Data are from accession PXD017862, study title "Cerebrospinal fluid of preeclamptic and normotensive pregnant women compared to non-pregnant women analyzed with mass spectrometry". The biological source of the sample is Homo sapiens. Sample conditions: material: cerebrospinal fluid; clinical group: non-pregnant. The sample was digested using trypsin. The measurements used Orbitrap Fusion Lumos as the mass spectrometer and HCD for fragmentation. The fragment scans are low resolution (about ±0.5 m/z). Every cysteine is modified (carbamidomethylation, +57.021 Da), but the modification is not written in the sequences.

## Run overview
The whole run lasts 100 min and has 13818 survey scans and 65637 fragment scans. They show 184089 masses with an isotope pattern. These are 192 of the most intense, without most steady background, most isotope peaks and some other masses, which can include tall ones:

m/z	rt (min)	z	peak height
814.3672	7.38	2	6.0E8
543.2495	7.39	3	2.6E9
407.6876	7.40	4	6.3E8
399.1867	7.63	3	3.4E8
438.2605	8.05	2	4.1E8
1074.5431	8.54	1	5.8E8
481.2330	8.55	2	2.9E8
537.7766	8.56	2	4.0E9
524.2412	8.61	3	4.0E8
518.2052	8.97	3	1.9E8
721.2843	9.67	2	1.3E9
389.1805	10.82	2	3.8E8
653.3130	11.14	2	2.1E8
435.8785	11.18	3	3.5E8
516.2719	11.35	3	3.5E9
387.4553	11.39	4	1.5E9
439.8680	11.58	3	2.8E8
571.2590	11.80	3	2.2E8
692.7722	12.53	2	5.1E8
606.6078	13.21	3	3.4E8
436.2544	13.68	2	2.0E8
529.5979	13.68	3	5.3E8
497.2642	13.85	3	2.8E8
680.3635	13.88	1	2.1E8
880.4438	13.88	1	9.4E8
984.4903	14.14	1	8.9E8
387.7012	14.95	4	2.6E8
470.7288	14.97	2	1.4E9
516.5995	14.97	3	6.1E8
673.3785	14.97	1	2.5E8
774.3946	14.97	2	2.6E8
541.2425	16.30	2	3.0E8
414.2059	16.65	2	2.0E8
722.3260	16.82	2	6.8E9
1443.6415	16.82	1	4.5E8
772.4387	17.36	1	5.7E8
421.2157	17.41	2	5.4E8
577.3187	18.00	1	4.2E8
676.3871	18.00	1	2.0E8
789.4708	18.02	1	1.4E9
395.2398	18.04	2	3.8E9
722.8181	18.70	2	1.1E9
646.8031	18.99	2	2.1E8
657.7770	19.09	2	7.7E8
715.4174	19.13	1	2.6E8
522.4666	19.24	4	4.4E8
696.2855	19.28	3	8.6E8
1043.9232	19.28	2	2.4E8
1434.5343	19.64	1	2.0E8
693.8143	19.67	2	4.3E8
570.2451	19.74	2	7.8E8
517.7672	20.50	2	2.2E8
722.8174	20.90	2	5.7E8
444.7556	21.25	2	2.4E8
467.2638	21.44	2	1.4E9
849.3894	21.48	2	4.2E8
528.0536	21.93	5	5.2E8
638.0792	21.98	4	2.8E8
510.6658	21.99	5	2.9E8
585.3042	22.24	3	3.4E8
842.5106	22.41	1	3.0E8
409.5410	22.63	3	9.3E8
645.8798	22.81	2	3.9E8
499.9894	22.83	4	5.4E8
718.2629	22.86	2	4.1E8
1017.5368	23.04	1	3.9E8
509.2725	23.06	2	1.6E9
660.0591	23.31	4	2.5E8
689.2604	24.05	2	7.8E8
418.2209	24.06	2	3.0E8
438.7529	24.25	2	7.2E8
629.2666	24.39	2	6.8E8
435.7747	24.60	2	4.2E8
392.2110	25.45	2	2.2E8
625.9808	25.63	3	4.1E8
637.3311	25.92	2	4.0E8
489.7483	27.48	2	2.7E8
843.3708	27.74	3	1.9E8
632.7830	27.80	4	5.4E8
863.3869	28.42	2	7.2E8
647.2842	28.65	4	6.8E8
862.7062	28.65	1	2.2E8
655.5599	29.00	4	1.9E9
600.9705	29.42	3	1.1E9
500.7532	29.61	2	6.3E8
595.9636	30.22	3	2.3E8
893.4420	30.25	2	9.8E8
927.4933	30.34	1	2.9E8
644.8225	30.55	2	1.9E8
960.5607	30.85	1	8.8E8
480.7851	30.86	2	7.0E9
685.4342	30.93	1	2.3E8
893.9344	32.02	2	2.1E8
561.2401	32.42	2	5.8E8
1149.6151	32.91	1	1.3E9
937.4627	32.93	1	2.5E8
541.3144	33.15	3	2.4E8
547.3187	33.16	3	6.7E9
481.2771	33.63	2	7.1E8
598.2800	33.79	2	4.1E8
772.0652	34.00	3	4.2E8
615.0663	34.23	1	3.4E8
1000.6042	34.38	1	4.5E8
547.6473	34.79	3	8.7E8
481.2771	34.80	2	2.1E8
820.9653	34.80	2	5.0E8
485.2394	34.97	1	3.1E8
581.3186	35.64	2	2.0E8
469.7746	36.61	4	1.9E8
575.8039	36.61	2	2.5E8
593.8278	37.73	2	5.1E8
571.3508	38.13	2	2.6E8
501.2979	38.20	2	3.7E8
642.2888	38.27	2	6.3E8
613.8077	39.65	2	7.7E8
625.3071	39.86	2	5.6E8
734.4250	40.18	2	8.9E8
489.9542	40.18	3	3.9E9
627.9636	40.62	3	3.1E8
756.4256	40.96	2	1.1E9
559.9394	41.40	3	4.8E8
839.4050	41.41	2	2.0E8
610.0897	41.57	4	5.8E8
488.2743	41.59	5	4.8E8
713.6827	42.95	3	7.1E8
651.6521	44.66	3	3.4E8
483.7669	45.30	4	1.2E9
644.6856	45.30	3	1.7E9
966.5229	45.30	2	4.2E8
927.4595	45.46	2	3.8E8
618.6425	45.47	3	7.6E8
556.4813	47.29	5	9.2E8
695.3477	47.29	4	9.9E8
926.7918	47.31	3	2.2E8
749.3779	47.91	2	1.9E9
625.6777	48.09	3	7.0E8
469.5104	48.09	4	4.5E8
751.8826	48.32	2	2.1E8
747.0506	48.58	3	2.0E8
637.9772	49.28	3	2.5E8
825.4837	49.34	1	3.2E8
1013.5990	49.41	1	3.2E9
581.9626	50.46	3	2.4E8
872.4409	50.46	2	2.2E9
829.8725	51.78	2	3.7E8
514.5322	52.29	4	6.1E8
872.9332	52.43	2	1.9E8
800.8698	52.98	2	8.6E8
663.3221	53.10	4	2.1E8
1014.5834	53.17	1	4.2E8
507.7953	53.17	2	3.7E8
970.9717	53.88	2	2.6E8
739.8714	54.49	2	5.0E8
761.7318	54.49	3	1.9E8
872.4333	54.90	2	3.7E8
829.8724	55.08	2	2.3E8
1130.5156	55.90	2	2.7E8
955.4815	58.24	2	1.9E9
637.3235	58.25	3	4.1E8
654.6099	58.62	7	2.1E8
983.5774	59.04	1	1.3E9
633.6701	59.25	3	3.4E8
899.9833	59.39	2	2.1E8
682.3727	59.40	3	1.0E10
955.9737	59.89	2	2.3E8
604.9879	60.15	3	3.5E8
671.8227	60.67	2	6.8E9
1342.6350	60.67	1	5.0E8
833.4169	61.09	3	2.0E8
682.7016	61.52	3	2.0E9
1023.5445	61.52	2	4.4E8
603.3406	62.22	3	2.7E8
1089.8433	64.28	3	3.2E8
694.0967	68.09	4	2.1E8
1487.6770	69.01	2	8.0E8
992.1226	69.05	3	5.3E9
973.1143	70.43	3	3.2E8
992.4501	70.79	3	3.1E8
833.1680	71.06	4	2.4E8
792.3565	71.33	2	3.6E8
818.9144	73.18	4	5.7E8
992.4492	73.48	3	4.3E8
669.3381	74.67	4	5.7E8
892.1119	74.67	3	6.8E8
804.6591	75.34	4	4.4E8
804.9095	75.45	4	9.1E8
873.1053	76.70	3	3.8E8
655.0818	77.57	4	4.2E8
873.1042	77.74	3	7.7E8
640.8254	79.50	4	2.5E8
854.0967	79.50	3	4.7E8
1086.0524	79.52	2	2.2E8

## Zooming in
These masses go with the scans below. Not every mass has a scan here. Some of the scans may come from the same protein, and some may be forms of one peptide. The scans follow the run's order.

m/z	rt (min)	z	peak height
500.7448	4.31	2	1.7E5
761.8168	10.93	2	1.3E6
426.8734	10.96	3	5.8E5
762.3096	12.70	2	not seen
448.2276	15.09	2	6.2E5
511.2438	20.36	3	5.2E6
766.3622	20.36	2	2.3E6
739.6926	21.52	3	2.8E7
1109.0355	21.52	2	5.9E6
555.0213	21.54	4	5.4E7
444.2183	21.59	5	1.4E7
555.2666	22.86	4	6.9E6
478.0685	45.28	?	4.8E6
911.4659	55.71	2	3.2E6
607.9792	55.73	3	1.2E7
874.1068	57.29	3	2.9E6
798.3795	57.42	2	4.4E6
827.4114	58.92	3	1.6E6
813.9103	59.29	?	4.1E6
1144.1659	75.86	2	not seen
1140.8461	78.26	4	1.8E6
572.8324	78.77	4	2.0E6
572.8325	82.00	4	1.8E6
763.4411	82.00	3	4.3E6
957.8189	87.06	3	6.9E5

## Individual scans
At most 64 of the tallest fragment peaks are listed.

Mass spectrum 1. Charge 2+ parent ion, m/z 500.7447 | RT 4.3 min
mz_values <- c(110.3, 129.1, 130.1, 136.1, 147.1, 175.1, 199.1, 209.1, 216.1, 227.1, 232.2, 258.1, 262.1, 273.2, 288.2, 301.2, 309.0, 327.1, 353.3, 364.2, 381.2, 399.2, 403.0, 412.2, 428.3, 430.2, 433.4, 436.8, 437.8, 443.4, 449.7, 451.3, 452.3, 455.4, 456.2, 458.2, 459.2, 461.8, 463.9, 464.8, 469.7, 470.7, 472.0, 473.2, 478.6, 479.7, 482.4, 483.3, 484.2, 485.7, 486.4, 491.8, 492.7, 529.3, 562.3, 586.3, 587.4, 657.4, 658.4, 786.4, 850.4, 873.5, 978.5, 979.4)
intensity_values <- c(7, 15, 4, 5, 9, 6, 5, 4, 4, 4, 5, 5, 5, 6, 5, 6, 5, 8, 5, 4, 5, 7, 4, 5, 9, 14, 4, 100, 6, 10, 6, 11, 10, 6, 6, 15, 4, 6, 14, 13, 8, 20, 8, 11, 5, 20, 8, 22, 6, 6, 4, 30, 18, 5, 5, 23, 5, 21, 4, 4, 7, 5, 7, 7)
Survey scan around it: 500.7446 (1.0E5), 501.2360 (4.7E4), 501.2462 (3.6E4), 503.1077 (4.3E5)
Explained peaks: 175.1 -> y1 +R, 232.2 -> y2 +G, 458.2 -> y4 +PE, 529.3 -> y5 +A, 586.3 -> y6 +G, 436.8 -> y9++ +QTG, 491.8 -> precursor-H2O++, 459.2 -> y4 M+1, 587.4 -> y6 M+1
Suggested sequence: QQTGGAPEGR
P(correct): 95%

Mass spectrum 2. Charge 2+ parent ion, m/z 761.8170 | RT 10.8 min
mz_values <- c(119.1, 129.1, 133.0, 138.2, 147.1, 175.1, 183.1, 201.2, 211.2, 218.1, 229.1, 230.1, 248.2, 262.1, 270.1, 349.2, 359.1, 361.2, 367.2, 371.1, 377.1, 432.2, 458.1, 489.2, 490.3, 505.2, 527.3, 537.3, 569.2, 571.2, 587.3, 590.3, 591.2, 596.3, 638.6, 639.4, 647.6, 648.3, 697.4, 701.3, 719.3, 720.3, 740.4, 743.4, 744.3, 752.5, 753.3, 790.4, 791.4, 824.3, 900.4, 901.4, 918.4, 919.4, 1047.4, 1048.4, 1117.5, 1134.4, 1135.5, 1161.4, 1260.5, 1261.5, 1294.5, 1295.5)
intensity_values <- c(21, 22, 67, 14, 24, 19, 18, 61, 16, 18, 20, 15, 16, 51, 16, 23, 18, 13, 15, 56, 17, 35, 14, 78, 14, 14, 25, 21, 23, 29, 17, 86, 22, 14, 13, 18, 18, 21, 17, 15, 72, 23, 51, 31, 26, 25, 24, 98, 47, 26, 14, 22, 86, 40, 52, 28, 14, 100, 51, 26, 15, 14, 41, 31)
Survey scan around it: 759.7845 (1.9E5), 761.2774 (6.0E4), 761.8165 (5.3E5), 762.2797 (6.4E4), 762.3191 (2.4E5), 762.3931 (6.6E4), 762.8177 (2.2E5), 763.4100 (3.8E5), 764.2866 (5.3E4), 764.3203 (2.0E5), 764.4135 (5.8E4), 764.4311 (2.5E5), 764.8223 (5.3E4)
Explained peaks: 175.1 -> y1 +R, 432.2 -> y3 +PC, 489.2 -> y4 +G, 590.3 -> y5 +T, 719.3 -> y6 +E, 790.4 -> y7 +A, 918.4 -> y8 +Q, 1047.4 -> y9 +E, 1134.4 -> y10 +S, 1294.5 -> y11 +C, 697.4 -> y12++ +V, 229.1 -> b2 +EV, 701.3 -> y6-H2O, 900.4 -> y8-H2O, 901.4 -> y8-NH3, 211.2 -> b2-H2O, 371.1 -> b3-H2O, 458.1 -> b4-H2O, 587.3 -> b5-H2O, 201.2 -> a2, 361.2 -> a3, 490.3 -> y4 M+1, 591.2 -> y5 M+1, 720.3 -> y6 M+1, 791.4 -> y7 M+1, 919.4 -> y8 M+1, 1048.4 -> y9 M+1, 1135.5 -> y10 M+1, 1295.5 -> y11 M+1
Suggested sequence: EVCSEQAETGPCR
P(correct): 99%

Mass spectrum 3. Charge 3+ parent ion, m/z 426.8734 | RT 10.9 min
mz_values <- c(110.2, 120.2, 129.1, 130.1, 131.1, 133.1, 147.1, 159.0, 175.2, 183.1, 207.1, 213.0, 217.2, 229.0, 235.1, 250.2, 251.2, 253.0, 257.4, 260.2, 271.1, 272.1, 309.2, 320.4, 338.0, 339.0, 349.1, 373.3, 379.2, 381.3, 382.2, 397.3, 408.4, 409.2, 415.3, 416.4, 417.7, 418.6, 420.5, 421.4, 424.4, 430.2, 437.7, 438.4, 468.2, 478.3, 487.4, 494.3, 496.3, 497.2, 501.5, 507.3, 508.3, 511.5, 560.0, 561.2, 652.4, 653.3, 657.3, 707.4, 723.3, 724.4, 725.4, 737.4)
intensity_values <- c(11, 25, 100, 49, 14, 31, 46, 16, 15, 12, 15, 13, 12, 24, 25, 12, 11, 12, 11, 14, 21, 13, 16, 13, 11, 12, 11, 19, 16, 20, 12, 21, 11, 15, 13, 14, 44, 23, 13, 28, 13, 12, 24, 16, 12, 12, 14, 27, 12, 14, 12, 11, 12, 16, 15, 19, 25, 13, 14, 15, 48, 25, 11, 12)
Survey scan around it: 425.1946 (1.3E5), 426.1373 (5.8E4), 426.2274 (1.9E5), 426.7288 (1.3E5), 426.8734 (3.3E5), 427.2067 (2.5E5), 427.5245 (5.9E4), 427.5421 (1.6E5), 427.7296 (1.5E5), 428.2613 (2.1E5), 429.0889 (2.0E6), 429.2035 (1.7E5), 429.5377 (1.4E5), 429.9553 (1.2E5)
Explained peaks: 147.1 -> y1 +K, 260.2 -> y2 +L, 397.3 -> y3 +H, 494.3 -> y4 +P, 737.4 -> y6 +DQ, 437.7 -> y7++ +H, 511.5 -> y8++ +F, 560.0 -> y9++ +P, 657.3 -> b5, 129.1 -> y1-H2O, 133.1 -> a1, 110.2 -> immonium H, 120.2 -> immonium F
Suggested sequence: CPFHDQPHLK
P(correct): 99%

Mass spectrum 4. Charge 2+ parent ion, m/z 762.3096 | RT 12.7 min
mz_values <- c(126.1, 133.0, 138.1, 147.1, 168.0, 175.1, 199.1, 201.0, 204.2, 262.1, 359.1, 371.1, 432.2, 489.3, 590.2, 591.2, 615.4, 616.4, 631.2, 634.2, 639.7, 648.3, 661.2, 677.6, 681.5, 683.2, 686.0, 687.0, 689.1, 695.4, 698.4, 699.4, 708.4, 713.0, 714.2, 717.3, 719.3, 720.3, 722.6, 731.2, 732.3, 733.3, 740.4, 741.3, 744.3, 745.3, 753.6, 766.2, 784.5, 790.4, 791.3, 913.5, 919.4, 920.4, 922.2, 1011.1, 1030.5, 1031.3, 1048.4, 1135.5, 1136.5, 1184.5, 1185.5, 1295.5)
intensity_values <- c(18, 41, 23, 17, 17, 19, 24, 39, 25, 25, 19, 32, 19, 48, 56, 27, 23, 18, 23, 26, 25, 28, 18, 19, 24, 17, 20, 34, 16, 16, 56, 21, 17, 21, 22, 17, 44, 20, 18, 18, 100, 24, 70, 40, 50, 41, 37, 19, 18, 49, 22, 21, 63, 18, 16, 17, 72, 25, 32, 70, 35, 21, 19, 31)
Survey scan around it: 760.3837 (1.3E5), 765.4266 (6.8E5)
Compared with scan 2, the neutral mass is about 0.99 Da heavier. Shared peaks include scan 2's y1, y3, y4, y5, y6 and y7.
Explained peaks: 175.1 -> y1 +R, 432.2 -> y3 +PC, 489.3 -> y4 +G, 590.2 -> y5 +T, 719.3 -> y6 +E, 790.4 -> y7 +A, 919.4 -> y8 +Q(+0.98), 1048.4 -> y9 +E, 1135.5 -> y10 +S, 1295.5 -> y11 +C, 648.3 -> y11++, 371.1 -> b3-H2O, 717.3 -> b6-NH3, 201.0 -> a2, 753.6 -> precursor-H2O++, 591.2 -> y5 M+1, 720.3 -> y6 M+1, 791.3 -> y7 M+1, 920.4 -> y8 M+1, 1136.5 -> y10 M+1
Suggested sequence: EVCSEQ(+0.98)AETGPCR
P(correct): 98%

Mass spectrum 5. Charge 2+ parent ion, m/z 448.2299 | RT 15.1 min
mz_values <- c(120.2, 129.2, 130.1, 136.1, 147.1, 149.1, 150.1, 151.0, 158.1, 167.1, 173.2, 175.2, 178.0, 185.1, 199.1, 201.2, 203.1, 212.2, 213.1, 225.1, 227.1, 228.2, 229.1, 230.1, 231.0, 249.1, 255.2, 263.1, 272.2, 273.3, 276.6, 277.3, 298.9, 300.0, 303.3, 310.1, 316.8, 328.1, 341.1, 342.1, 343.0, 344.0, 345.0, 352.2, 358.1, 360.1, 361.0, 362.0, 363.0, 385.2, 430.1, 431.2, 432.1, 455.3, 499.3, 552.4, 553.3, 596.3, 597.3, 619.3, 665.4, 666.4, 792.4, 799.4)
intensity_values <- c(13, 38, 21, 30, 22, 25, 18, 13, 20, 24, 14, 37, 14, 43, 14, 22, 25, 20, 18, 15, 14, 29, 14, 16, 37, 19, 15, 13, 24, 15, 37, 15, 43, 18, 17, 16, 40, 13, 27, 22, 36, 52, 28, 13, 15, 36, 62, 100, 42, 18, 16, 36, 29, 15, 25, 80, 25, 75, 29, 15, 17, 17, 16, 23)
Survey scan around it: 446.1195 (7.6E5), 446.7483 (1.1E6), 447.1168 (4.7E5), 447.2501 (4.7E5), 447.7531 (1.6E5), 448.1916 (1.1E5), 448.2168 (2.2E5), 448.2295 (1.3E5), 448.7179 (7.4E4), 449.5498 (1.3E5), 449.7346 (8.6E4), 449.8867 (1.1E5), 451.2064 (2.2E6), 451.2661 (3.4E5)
Explained peaks: 175.2 -> y1 +R, 552.4 -> y4 +IYT, 276.6 -> y4++, 665.4 -> y5 +L, 231.0 -> b2 +DD, 344.0 -> b3 +L, 203.1 -> a2, 136.1 -> immonium Y, 553.3 -> y4 M+1
Suggested sequence: DDLIYTR
P(correct): 90%

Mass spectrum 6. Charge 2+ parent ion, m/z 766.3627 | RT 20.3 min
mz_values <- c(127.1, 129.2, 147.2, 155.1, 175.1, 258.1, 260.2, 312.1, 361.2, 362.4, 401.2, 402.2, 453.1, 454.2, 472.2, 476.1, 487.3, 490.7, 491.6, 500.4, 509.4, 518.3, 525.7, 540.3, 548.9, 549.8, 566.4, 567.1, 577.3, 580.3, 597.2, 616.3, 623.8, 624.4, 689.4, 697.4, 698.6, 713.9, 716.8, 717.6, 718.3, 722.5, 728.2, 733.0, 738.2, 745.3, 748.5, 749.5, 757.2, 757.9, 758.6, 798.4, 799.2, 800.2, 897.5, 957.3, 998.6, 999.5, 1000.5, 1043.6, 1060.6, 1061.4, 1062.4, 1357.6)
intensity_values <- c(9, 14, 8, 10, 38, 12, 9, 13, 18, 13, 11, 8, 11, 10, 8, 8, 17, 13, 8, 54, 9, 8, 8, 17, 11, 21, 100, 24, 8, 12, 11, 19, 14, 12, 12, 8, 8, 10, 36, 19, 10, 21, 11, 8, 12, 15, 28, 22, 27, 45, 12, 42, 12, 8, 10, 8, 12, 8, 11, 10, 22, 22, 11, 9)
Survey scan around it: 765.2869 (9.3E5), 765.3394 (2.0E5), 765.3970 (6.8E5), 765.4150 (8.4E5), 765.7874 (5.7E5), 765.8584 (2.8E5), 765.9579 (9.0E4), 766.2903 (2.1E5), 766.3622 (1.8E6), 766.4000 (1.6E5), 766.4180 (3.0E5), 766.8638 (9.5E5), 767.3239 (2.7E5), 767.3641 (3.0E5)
Explained peaks: 175.1 -> y1 +R, 487.3 -> y4 +GVR, 616.3 -> y5 +E, 745.3 -> y6 +E, 1060.6 -> y9 +SVE, 566.4 -> y10++ +A, 623.8 -> y11++ +D, 689.4 -> y12++ +M, 155.1 -> b2 +GP, 401.2 -> b4 +MD, 472.2 -> b5 +A, 1357.6 -> b13, 127.1 -> a2, 258.1 -> a3, 757.2 -> precursor-H2O++
Suggested sequence: GPMDASVEEEGVRR
P(correct): 99%

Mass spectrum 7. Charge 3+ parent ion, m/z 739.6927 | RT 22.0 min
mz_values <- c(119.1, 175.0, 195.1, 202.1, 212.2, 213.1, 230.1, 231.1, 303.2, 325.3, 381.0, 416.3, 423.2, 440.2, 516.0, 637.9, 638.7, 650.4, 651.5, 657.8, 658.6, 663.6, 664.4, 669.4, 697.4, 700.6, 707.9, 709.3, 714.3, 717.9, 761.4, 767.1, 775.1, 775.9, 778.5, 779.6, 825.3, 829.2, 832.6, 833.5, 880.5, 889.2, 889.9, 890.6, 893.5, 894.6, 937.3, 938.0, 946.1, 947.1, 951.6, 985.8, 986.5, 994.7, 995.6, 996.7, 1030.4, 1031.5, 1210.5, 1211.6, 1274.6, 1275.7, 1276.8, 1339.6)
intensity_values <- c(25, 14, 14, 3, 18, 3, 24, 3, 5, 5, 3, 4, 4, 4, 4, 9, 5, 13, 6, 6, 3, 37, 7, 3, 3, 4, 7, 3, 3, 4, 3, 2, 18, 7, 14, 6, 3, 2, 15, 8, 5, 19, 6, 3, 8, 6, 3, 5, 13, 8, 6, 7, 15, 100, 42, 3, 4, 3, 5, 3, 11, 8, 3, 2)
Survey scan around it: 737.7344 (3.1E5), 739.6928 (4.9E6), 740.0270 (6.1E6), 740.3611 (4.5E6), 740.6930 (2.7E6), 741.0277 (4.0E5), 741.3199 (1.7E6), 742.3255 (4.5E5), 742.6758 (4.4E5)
Explained peaks: 175.0 -> y1 +R, 303.2 -> y2 +K, 416.3 -> y3 +L, 650.4 -> y5 +PH, 778.5 -> y6 +Q, 893.5 -> y7 +D, 1030.4 -> y8 +H, 1274.6 -> y10 +PF, 637.9 -> y10++, 717.9 -> y11++ +C, 775.1 -> y12++ +N, 832.6 -> y13++ +D, 889.2 -> y14++ +L, 946.1 -> y15++ +N, 994.7 -> y16++ +P, 663.6 -> y16+++, 230.1 -> b2 +TQ, 669.4 -> b6, 761.4 -> y6-NH3, 212.2 -> b2-H2O, 423.2 -> b4-H2O, 202.1 -> a2, 651.5 -> y5 M+1, 779.6 -> y6 M+1, 894.6 -> y7 M+1, 1031.5 -> y8 M+1, 1275.7 -> y10 M+1
Suggested sequence: TQPNLDNCPFHDQPHLKR
P(correct): 99%

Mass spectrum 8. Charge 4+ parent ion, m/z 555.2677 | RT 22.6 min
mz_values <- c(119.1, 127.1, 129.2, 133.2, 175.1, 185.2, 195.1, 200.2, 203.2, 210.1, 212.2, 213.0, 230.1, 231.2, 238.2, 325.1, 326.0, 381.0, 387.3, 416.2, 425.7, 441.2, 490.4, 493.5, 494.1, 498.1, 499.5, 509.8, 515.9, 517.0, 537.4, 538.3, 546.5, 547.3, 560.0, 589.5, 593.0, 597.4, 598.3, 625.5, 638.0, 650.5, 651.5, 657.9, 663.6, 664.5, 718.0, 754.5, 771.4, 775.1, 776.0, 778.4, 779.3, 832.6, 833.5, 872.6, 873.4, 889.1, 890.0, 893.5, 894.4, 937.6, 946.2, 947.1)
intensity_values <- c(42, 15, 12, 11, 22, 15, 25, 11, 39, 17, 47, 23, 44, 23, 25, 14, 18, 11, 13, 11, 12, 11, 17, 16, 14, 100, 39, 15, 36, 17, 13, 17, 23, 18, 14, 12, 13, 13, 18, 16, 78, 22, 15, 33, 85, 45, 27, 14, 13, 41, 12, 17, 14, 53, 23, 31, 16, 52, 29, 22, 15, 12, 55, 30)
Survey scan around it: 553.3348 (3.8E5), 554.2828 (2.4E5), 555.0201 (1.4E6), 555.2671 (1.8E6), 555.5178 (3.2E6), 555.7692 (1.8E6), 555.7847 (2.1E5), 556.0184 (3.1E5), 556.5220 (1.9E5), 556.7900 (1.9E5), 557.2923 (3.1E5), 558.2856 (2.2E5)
Against scan 7, the neutral mass is about 0.99 Da heavier. Shared peaks include that scan's y3, y5, y6, y7, y10++, y11++, y12++ and y15++.
Explained peaks: 175.1 -> y1 +R, 416.2 -> y3 +LK, 650.5 -> y5 +PH, 326.0 -> y5++, 778.4 -> y6 +Q, 893.5 -> y7 +D, 515.9 -> y8++ +H, 589.5 -> y9++ +F, 638.0 -> y10++ +P, 425.7 -> y10+++, 718.0 -> y11++ +C, 775.1 -> y12++ +N(+0.98), 946.2 -> y15++ +NLD, 230.1 -> b2 +TQ, 441.2 -> b4 +PN, 663.6 -> b11++ or y16+++, 894.4 -> y7 M+1
Suggested sequence: TQPNLDN(+0.98)CPFHDQPHLKR
P(correct): 55%
Close rivals: TQPN(+0.98)LDNCPFHDQPHLKR, 25%

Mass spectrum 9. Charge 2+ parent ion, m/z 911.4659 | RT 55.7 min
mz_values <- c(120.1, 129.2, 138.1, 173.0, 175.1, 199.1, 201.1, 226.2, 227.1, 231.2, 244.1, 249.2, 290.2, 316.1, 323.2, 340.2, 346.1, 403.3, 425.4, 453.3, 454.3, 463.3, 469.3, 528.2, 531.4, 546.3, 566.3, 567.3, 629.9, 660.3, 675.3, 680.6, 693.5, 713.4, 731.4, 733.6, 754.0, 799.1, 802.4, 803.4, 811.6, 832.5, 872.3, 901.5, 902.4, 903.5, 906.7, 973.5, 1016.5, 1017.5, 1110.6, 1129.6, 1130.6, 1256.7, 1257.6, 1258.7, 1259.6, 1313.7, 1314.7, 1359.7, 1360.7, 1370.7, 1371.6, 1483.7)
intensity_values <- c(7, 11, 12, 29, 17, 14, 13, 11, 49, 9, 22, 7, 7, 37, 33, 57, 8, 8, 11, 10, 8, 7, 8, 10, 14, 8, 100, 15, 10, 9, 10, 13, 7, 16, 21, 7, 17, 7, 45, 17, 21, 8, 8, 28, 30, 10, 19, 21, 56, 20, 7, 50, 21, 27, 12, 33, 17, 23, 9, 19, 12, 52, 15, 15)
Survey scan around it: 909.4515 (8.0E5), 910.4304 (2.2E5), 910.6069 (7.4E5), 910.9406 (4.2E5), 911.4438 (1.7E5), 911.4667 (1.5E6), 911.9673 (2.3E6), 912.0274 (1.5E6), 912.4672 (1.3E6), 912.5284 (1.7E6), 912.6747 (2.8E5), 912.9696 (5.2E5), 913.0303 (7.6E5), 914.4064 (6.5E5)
Explained peaks: 175.1 -> y1 +R, 290.2 -> y2 +D, 403.3 -> y3 +I, 531.4 -> y4 +K, 660.3 -> y5 +E, 731.4 -> y6 +A, 802.4 -> y7 +A, 901.5 -> y8 +V, 1016.5 -> y9 +D, 1129.6 -> y10 +L, 1258.7 -> y11 +E, 629.9 -> y11++, 1359.7 -> y12 +T, 680.6 -> y12++, 754.0 -> y13++ +F, 811.6 -> y14++ +D, 201.1 -> b2 +SL, 316.1 -> b3 +D, 463.3 -> b4 +F, 693.5 -> b6 +TE, 713.4 -> y6-H2O, 546.3 -> b5-H2O, 675.3 -> b6-H2O, 173.0 -> a2, 902.4 -> precursor-H2O++, 120.1 -> immonium F, 803.4 -> y7 M+1, 1017.5 -> y9 M+1, 1130.6 -> y10 M+1, 1259.6 -> y11 M+1, 1360.7 -> y12 M+1
Suggested sequence: SLDFTELDVAAEKIDR
P(correct): 99%

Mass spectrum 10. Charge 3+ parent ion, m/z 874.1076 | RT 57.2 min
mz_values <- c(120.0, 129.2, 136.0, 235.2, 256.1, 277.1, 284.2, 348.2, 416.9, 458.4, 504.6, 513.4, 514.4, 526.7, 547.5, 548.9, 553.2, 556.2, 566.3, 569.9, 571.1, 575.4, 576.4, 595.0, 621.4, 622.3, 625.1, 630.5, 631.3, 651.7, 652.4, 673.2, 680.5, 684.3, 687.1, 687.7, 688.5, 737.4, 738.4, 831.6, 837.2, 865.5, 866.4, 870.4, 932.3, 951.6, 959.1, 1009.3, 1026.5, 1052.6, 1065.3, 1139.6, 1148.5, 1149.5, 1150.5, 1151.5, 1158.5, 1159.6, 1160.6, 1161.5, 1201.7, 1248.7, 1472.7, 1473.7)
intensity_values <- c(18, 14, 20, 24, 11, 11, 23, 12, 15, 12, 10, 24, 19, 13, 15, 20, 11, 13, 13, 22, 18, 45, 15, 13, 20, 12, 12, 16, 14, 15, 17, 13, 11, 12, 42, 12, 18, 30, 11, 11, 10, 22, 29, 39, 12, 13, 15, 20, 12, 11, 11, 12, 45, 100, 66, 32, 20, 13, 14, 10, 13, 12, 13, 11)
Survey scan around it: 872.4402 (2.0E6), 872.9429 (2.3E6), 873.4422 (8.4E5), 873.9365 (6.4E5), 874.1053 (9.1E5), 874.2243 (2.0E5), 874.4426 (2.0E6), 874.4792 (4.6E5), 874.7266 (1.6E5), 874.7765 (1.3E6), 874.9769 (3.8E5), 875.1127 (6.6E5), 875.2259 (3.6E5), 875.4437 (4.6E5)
Explained peaks: 680.5 -> y6, 737.4 -> y7 +G, 866.4 -> y8 +Q(+0.98), 1052.6 -> y9 +W, 526.7 -> y9++, 1149.5 -> y10 +P, 575.4 -> y10++, 1248.7 -> y11 +V, 625.1 -> y11++, 513.4 -> b8++, 569.9 -> b9++ +I, 687.1 -> b11++ +YA, 458.4 -> b11+++, 129.2 -> a1 or y1-H2O, 120.0 -> immonium F, 136.0 -> immonium Y, 738.4 -> y7 M+1, 1150.5 -> y10 M+1
Suggested sequence: RKAFCSFQIYAVPWQ(+0.98)GTMTLSK
P(correct): 40%
Close rivals: RKAFCSFQ(+0.98)IYAVPWQGTMTLSK, 25%

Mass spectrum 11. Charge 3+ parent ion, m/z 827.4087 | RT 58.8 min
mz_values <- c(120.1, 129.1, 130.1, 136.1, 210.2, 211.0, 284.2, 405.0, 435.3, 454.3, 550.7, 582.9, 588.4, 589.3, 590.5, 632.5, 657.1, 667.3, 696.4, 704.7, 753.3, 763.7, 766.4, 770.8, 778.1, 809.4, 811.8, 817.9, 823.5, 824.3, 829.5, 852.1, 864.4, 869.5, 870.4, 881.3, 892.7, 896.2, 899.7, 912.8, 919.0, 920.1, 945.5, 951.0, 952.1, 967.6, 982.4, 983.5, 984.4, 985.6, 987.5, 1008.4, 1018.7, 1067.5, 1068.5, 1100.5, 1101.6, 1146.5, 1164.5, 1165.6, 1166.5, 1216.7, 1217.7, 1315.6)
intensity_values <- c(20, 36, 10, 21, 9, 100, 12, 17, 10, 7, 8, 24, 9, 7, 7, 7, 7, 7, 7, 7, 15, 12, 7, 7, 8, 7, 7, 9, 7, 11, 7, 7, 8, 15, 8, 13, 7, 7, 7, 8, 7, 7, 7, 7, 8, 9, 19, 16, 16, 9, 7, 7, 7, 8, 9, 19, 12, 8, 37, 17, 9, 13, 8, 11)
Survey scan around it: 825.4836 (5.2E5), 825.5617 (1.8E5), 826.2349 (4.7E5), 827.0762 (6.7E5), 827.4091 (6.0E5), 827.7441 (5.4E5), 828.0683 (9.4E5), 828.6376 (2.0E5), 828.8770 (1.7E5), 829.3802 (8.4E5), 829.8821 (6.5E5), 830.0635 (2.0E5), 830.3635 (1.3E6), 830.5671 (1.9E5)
Explained peaks: 696.4 -> y6, 753.3 -> y7 +G, 881.3 -> y8 +Q, 1067.5 -> y9 +W, 1164.5 -> y10 +P, 582.9 -> y10++, 632.5 -> y11++ +V, 869.5 -> b7, 435.3 -> b7++, 982.4 -> b8 +I, 1216.7 -> b10 +YA, 1315.6 -> b11 +V, 892.7 -> b15++, 129.1 -> y1-H2O, 1146.5 -> y10-H2O, 120.1 -> immonium F, 136.1 -> immonium Y, 870.4 -> b7 M+1, 1165.6 -> y10 M+1, 1217.7 -> b10 M+1
Suggested sequence: KAFCSFQIYAVPWQGTM(+15.99)TLSK as its M+1 isotope
P(correct): 90%

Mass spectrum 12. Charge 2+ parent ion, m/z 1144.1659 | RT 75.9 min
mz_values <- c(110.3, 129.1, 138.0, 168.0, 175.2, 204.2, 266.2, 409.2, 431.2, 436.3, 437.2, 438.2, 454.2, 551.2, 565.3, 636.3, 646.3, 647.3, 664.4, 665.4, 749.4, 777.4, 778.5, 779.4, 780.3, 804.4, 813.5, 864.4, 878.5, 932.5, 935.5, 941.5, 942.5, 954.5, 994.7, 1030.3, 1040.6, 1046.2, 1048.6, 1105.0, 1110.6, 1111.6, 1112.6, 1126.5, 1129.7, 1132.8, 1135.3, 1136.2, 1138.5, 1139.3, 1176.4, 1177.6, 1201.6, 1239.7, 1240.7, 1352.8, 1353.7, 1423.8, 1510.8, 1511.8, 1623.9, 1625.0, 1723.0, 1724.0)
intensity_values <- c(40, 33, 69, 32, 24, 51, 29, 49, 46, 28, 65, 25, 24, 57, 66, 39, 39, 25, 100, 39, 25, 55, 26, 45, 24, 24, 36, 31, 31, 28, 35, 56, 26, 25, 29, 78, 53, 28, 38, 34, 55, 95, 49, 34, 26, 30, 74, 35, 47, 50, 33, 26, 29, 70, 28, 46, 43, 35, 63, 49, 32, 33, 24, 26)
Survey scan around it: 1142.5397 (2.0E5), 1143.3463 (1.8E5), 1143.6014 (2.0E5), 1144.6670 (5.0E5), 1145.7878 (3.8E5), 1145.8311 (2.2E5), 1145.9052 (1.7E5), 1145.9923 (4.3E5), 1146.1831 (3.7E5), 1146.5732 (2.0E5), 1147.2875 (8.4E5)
Explained peaks: 175.2 -> y1 +R, 431.2 -> y4 +AQG, 813.5 -> y8, 941.5 -> y9 +Q, 1040.6 -> y10 +V, 1111.6 -> y11 +A, 1239.7 -> y12 +Q, 1352.8 -> y13 +L, 1423.8 -> y14 +A, 1510.8 -> y15 +S, 1623.9 -> y16 +L, 1723.0 -> y17 +V, 994.7 -> y19++ +HK, 1030.3 -> y20++ +A, 437.2 -> b4, 565.3 -> b5 +K, 664.4 -> b6 +V, 777.4 -> b7 +L, 864.4 -> b8 +S, 935.5 -> b9 +A, 1048.6 -> b10 +L, 646.3 -> b6-H2O, 409.2 -> a4, 749.4 -> a7, 1135.3 -> precursor-H2O++, 438.2 -> b4 M+1, 665.4 -> b6 M+1, 778.5 -> b7 M+1, 942.5 -> y9 M+1, 1112.6 -> y11 M+1, 1240.7 -> y12 M+1, 1353.7 -> y13 M+1, 1511.8 -> y15 M+1, 1625.0 -> y16 M+1, 1724.0 -> y17 M+1
Suggested sequence: LDAHKVLSALQAVQGLLVAQGR
P(correct): 99%

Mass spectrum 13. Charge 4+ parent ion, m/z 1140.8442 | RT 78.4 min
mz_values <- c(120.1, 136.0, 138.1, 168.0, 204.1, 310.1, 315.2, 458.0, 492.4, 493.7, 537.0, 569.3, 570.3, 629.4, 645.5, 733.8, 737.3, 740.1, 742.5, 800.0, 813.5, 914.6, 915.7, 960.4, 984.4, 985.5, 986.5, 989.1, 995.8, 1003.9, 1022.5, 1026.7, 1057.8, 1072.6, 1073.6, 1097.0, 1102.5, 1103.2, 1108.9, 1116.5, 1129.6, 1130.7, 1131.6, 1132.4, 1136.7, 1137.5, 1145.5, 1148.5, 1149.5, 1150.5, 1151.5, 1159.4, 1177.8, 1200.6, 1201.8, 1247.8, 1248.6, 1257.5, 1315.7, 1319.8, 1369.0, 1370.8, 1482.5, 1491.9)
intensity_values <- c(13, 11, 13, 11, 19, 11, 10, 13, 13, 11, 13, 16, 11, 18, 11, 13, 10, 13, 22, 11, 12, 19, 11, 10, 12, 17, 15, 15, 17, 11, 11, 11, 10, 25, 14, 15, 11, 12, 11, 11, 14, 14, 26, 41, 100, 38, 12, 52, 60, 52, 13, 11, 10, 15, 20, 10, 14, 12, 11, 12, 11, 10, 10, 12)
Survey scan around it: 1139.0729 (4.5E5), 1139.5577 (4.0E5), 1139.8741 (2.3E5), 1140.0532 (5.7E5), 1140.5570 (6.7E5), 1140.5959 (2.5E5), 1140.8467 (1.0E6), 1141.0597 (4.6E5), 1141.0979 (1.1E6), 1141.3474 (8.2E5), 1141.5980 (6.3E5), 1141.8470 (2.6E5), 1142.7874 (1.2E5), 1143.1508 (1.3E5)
Explained peaks: 492.4 -> y4, 629.4 -> y5 +H, 315.2 -> y5++, 742.5 -> y6 +L, 813.5 -> y7 +A, 914.6 -> y8 +T, 458.0 -> y8++, 985.5 -> y9 +A, 1072.6 -> y10 +S, 537.0 -> y10++, 1200.6 -> y11 +Q, 1315.7 -> y12 +D, 740.1 -> y13++ +Y, 1369.0 -> y24++, 1026.7 -> y27+++ +VLE, 1491.9 -> b26++, 310.1 -> b3-H2O, 120.1 -> immonium F, 136.0 -> immonium Y, 915.7 -> y8 M+1, 1073.6 -> y10 M+1
Suggested sequence: EPTESTQQLNKPEVLEVTLNRPFLFAVYDQSATALHFLGR as its M+1 isotope
P(correct): 70%
Close rivals: EPTESTQQLNKPEVLEVTLN(+0.98)RPFLFAVYDQSATALHFLGR, 5%

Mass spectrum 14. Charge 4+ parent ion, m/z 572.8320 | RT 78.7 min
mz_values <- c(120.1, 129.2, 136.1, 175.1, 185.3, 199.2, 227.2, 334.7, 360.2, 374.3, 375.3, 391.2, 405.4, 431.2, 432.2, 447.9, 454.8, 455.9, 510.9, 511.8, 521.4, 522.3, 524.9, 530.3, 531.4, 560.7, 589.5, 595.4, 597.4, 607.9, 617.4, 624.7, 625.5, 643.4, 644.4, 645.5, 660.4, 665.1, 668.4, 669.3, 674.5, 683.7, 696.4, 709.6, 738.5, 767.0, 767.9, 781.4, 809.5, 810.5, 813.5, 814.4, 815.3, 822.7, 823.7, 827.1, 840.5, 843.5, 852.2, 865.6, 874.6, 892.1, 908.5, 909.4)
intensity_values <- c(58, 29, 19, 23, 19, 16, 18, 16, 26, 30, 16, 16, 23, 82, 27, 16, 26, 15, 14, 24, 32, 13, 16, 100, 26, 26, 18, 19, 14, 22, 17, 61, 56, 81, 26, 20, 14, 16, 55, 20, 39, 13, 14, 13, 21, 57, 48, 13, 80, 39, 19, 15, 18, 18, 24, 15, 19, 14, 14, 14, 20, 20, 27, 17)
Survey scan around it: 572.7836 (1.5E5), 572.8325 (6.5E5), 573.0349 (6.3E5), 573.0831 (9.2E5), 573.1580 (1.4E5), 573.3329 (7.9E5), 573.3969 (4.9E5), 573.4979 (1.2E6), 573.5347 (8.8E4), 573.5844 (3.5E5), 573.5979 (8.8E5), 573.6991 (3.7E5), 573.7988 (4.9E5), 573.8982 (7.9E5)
Against scan 12, the neutral mass is about 0.98 Da heavier. The peaks in common include that scan's y1, y4 and y8.
Explained peaks: 175.1 -> y1 +R, 360.2 -> y3 +QG, 431.2 -> y4 +A, 530.3 -> y5 +V, 643.4 -> y6 +L, 813.5 -> y8 +GL, 524.9 -> b10++, 589.5 -> b11++ +Q(+0.98), 624.7 -> b12++ +A, 674.5 -> b13++ +V, 767.0 -> b15++ +QG, 823.7 -> b16++ +L, 738.5 -> b14++ or y7-H2O, 432.2 -> y4 M+1, 531.4 -> y5 M+1, 644.4 -> y6 M+1
Suggested sequence: LDAHKVLSALQ(+0.98)AVQGLLVAQGR
P(correct): 75%
Close rivals: LDAHKVLSALQAVQ(+0.98)GLLVAQGR, 10%

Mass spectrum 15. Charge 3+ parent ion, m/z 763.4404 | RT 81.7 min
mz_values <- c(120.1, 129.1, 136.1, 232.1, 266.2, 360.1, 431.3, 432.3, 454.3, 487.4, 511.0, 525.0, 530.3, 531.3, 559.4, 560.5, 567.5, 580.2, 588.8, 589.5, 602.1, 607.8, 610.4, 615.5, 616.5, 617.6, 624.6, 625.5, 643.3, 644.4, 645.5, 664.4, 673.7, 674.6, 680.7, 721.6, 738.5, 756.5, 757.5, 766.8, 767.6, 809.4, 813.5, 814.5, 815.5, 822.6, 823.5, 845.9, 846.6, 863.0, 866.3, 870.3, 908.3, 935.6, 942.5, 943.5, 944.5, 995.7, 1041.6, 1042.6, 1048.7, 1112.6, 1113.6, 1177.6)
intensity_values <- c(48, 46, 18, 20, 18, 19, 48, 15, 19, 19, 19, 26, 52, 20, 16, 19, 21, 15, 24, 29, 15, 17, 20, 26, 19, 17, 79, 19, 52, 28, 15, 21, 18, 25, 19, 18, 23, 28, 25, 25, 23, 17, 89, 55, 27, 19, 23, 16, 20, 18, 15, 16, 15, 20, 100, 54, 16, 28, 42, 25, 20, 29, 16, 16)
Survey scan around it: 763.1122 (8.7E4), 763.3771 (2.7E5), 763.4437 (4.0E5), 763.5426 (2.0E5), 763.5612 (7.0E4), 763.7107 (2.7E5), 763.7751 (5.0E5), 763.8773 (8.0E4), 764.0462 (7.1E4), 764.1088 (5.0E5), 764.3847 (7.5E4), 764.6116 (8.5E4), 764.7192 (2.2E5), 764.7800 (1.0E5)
Relative to scan 12, this peptide measures about 0.98 Da heavier. The peaks in common include that scan's b6, b9, y4 and y8.
Explained peaks: 232.1 -> y2 +GR, 360.1 -> y3 +Q, 431.3 -> y4 +A, 530.3 -> y5 +V, 643.3 -> y6 +L, 756.5 -> y7 +L, 813.5 -> y8 +G, 942.5 -> y9 +Q(+0.98), 1041.6 -> y10 +V, 1112.6 -> y11 +A, 664.4 -> b6, 935.6 -> b9 +LSA, 525.0 -> b10++ +L, 588.8 -> b11++ +Q, 624.6 -> b12++ +A, 766.8 -> b15++ +VQ(+0.98)G, 823.5 -> b16++ +L, 615.5 -> b12-H2O++, 738.5 -> b14++ or y7-H2O, 1048.7 -> b21-H2O++ or b10, 432.3 -> y4 M+1, 531.3 -> y5 M+1, 644.4 -> y6 M+1, 814.5 -> y8 M+1, 943.5 -> y9 M+1, 1042.6 -> y10 M+1, 1113.6 -> y11 M+1
Suggested sequence: LDAHKVLSALQAVQ(+0.98)GLLVAQGR
P(correct): 98%

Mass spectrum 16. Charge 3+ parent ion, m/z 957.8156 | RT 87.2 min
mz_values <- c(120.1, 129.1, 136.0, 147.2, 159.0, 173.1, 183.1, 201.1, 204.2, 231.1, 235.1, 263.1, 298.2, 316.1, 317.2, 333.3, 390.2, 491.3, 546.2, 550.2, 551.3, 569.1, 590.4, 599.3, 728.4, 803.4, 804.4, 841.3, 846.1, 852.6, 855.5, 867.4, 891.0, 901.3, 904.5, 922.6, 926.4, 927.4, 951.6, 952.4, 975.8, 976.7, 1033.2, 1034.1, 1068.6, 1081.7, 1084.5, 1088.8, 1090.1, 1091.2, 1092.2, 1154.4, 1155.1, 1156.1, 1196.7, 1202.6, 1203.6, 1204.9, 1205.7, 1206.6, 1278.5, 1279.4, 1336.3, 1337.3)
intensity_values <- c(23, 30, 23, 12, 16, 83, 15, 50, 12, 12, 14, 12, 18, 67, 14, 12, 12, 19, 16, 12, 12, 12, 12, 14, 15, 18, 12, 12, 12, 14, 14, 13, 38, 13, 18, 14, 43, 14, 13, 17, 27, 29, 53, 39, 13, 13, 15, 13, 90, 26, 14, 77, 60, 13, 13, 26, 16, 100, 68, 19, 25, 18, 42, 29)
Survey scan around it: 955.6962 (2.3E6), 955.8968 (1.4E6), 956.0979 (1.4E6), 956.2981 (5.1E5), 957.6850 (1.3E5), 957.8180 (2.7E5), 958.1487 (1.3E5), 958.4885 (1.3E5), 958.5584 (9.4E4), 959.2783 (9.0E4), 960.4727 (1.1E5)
Compared with scan 9, this peptide measures about 1049.51 Da heavier. Shared peaks include that scan's b2 and b3. Moved by the same mass, divided by the ion's charge: that scan's y11++ to 1154.4 (y20++ here), y12++ to 1204.9 (y21++ here), y13++ to 1278.5 (y22++ here), y14++ to 1336.3 (y23++ here).
Explained peaks: 147.2 -> y1 +K, 333.3 -> y2 +W, 390.2 -> y3 +G, 491.3 -> y4 +T, 590.4 -> y5 +V, 1068.6 -> y9, 855.5 -> y14++, 891.0 -> y15++ +A, 926.4 -> y16++ +A, 1090.1 -> y19++ +LDV, 1154.4 -> y20++ +E, 1204.9 -> y21++ +T, 1278.5 -> y22++ +F, 1336.3 -> y23++ +D, 201.1 -> b2 +SL, 316.1 -> b3 +D, 129.1 -> y1-H2O, 183.1 -> b2-H2O, 298.2 -> b3-H2O, 173.1 -> a2, 546.2 -> b5-H2O or b10++, 120.1 -> immonium F, 159.0 -> immonium W
Suggested sequence: SLDFTELDVAAEKIDRFMQ(+0.98)AVTGWK
P(correct): 80%

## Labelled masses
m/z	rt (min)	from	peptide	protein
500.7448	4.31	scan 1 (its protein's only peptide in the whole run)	QQTGGAPEGR	NKPD1 (rests on one peptide)
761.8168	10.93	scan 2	EVCSEQAETGPCR	APP
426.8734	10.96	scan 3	CPFHDQPHLK	CST3
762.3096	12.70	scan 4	EVCSEQ(+0.98)AETGPCR	APP
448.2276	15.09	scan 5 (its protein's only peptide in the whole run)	DDLIYTR	MAP3K6 (rests on one peptide)
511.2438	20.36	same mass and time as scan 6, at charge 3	GPMDASVEEEGVRR	CST3
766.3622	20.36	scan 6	GPMDASVEEEGVRR	CST3
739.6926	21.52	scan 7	TQPNLDNCPFHDQPHLKR	CST3
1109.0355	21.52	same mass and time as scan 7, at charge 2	TQPNLDNCPFHDQPHLKR	CST3
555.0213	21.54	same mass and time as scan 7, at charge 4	TQPNLDNCPFHDQPHLKR	CST3
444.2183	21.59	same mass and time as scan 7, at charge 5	TQPNLDNCPFHDQPHLKR	CST3
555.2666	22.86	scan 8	TQPNLDN(+0.98)CPFHDQPHLKR (uncertain)	CST3, if the peptide is right
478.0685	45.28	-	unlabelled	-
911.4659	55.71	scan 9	SLDFTELDVAAEKIDR	AGT
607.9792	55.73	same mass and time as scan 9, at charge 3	SLDFTELDVAAEKIDR	AGT
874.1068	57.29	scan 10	RKAFCSFQIYAVPWQ(+0.98)GTMTLSK (only a guess)	CST3, if the peptide is right
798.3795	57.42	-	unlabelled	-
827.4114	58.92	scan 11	KAFCSFQIYAVPWQGTM(+15.99)TLSK as its M+1 isotope	CST3
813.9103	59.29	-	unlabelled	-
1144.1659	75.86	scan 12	LDAHKVLSALQAVQGLLVAQGR	AGT
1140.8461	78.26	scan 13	EPTESTQQLNKPEVLEVTLNRPFLFAVYDQSATALHFLGR as its M+1 isotope (uncertain)	AGT, if the peptide is right
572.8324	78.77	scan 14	LDAHKVLSALQ(+0.98)AVQGLLVAQGR (site uncertain)	AGT
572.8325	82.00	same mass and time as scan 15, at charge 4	LDAHKVLSALQAVQ(+0.98)GLLVAQGR	AGT
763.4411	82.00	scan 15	LDAHKVLSALQAVQ(+0.98)GLLVAQGR	AGT
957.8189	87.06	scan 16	SLDFTELDVAAEKIDRFMQ(+0.98)AVTGWK (uncertain)	AGT, if the peptide is right

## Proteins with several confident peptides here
- Scans 3, 6, 7 and 11: 4 peptides of Cystatin-C (CST3, P01034). These scans cover residues 38-51 and 102-140 of its 146 residues. Scans 8 and 10 may belong here too.
- Scans 9, 12, 14 and 15: 2 peptides of Angiotensinogen (AGT, P01019). These scans cover residues 166-187 and 229-244 of its 476 residues. Scans 13 and 16 may belong here too.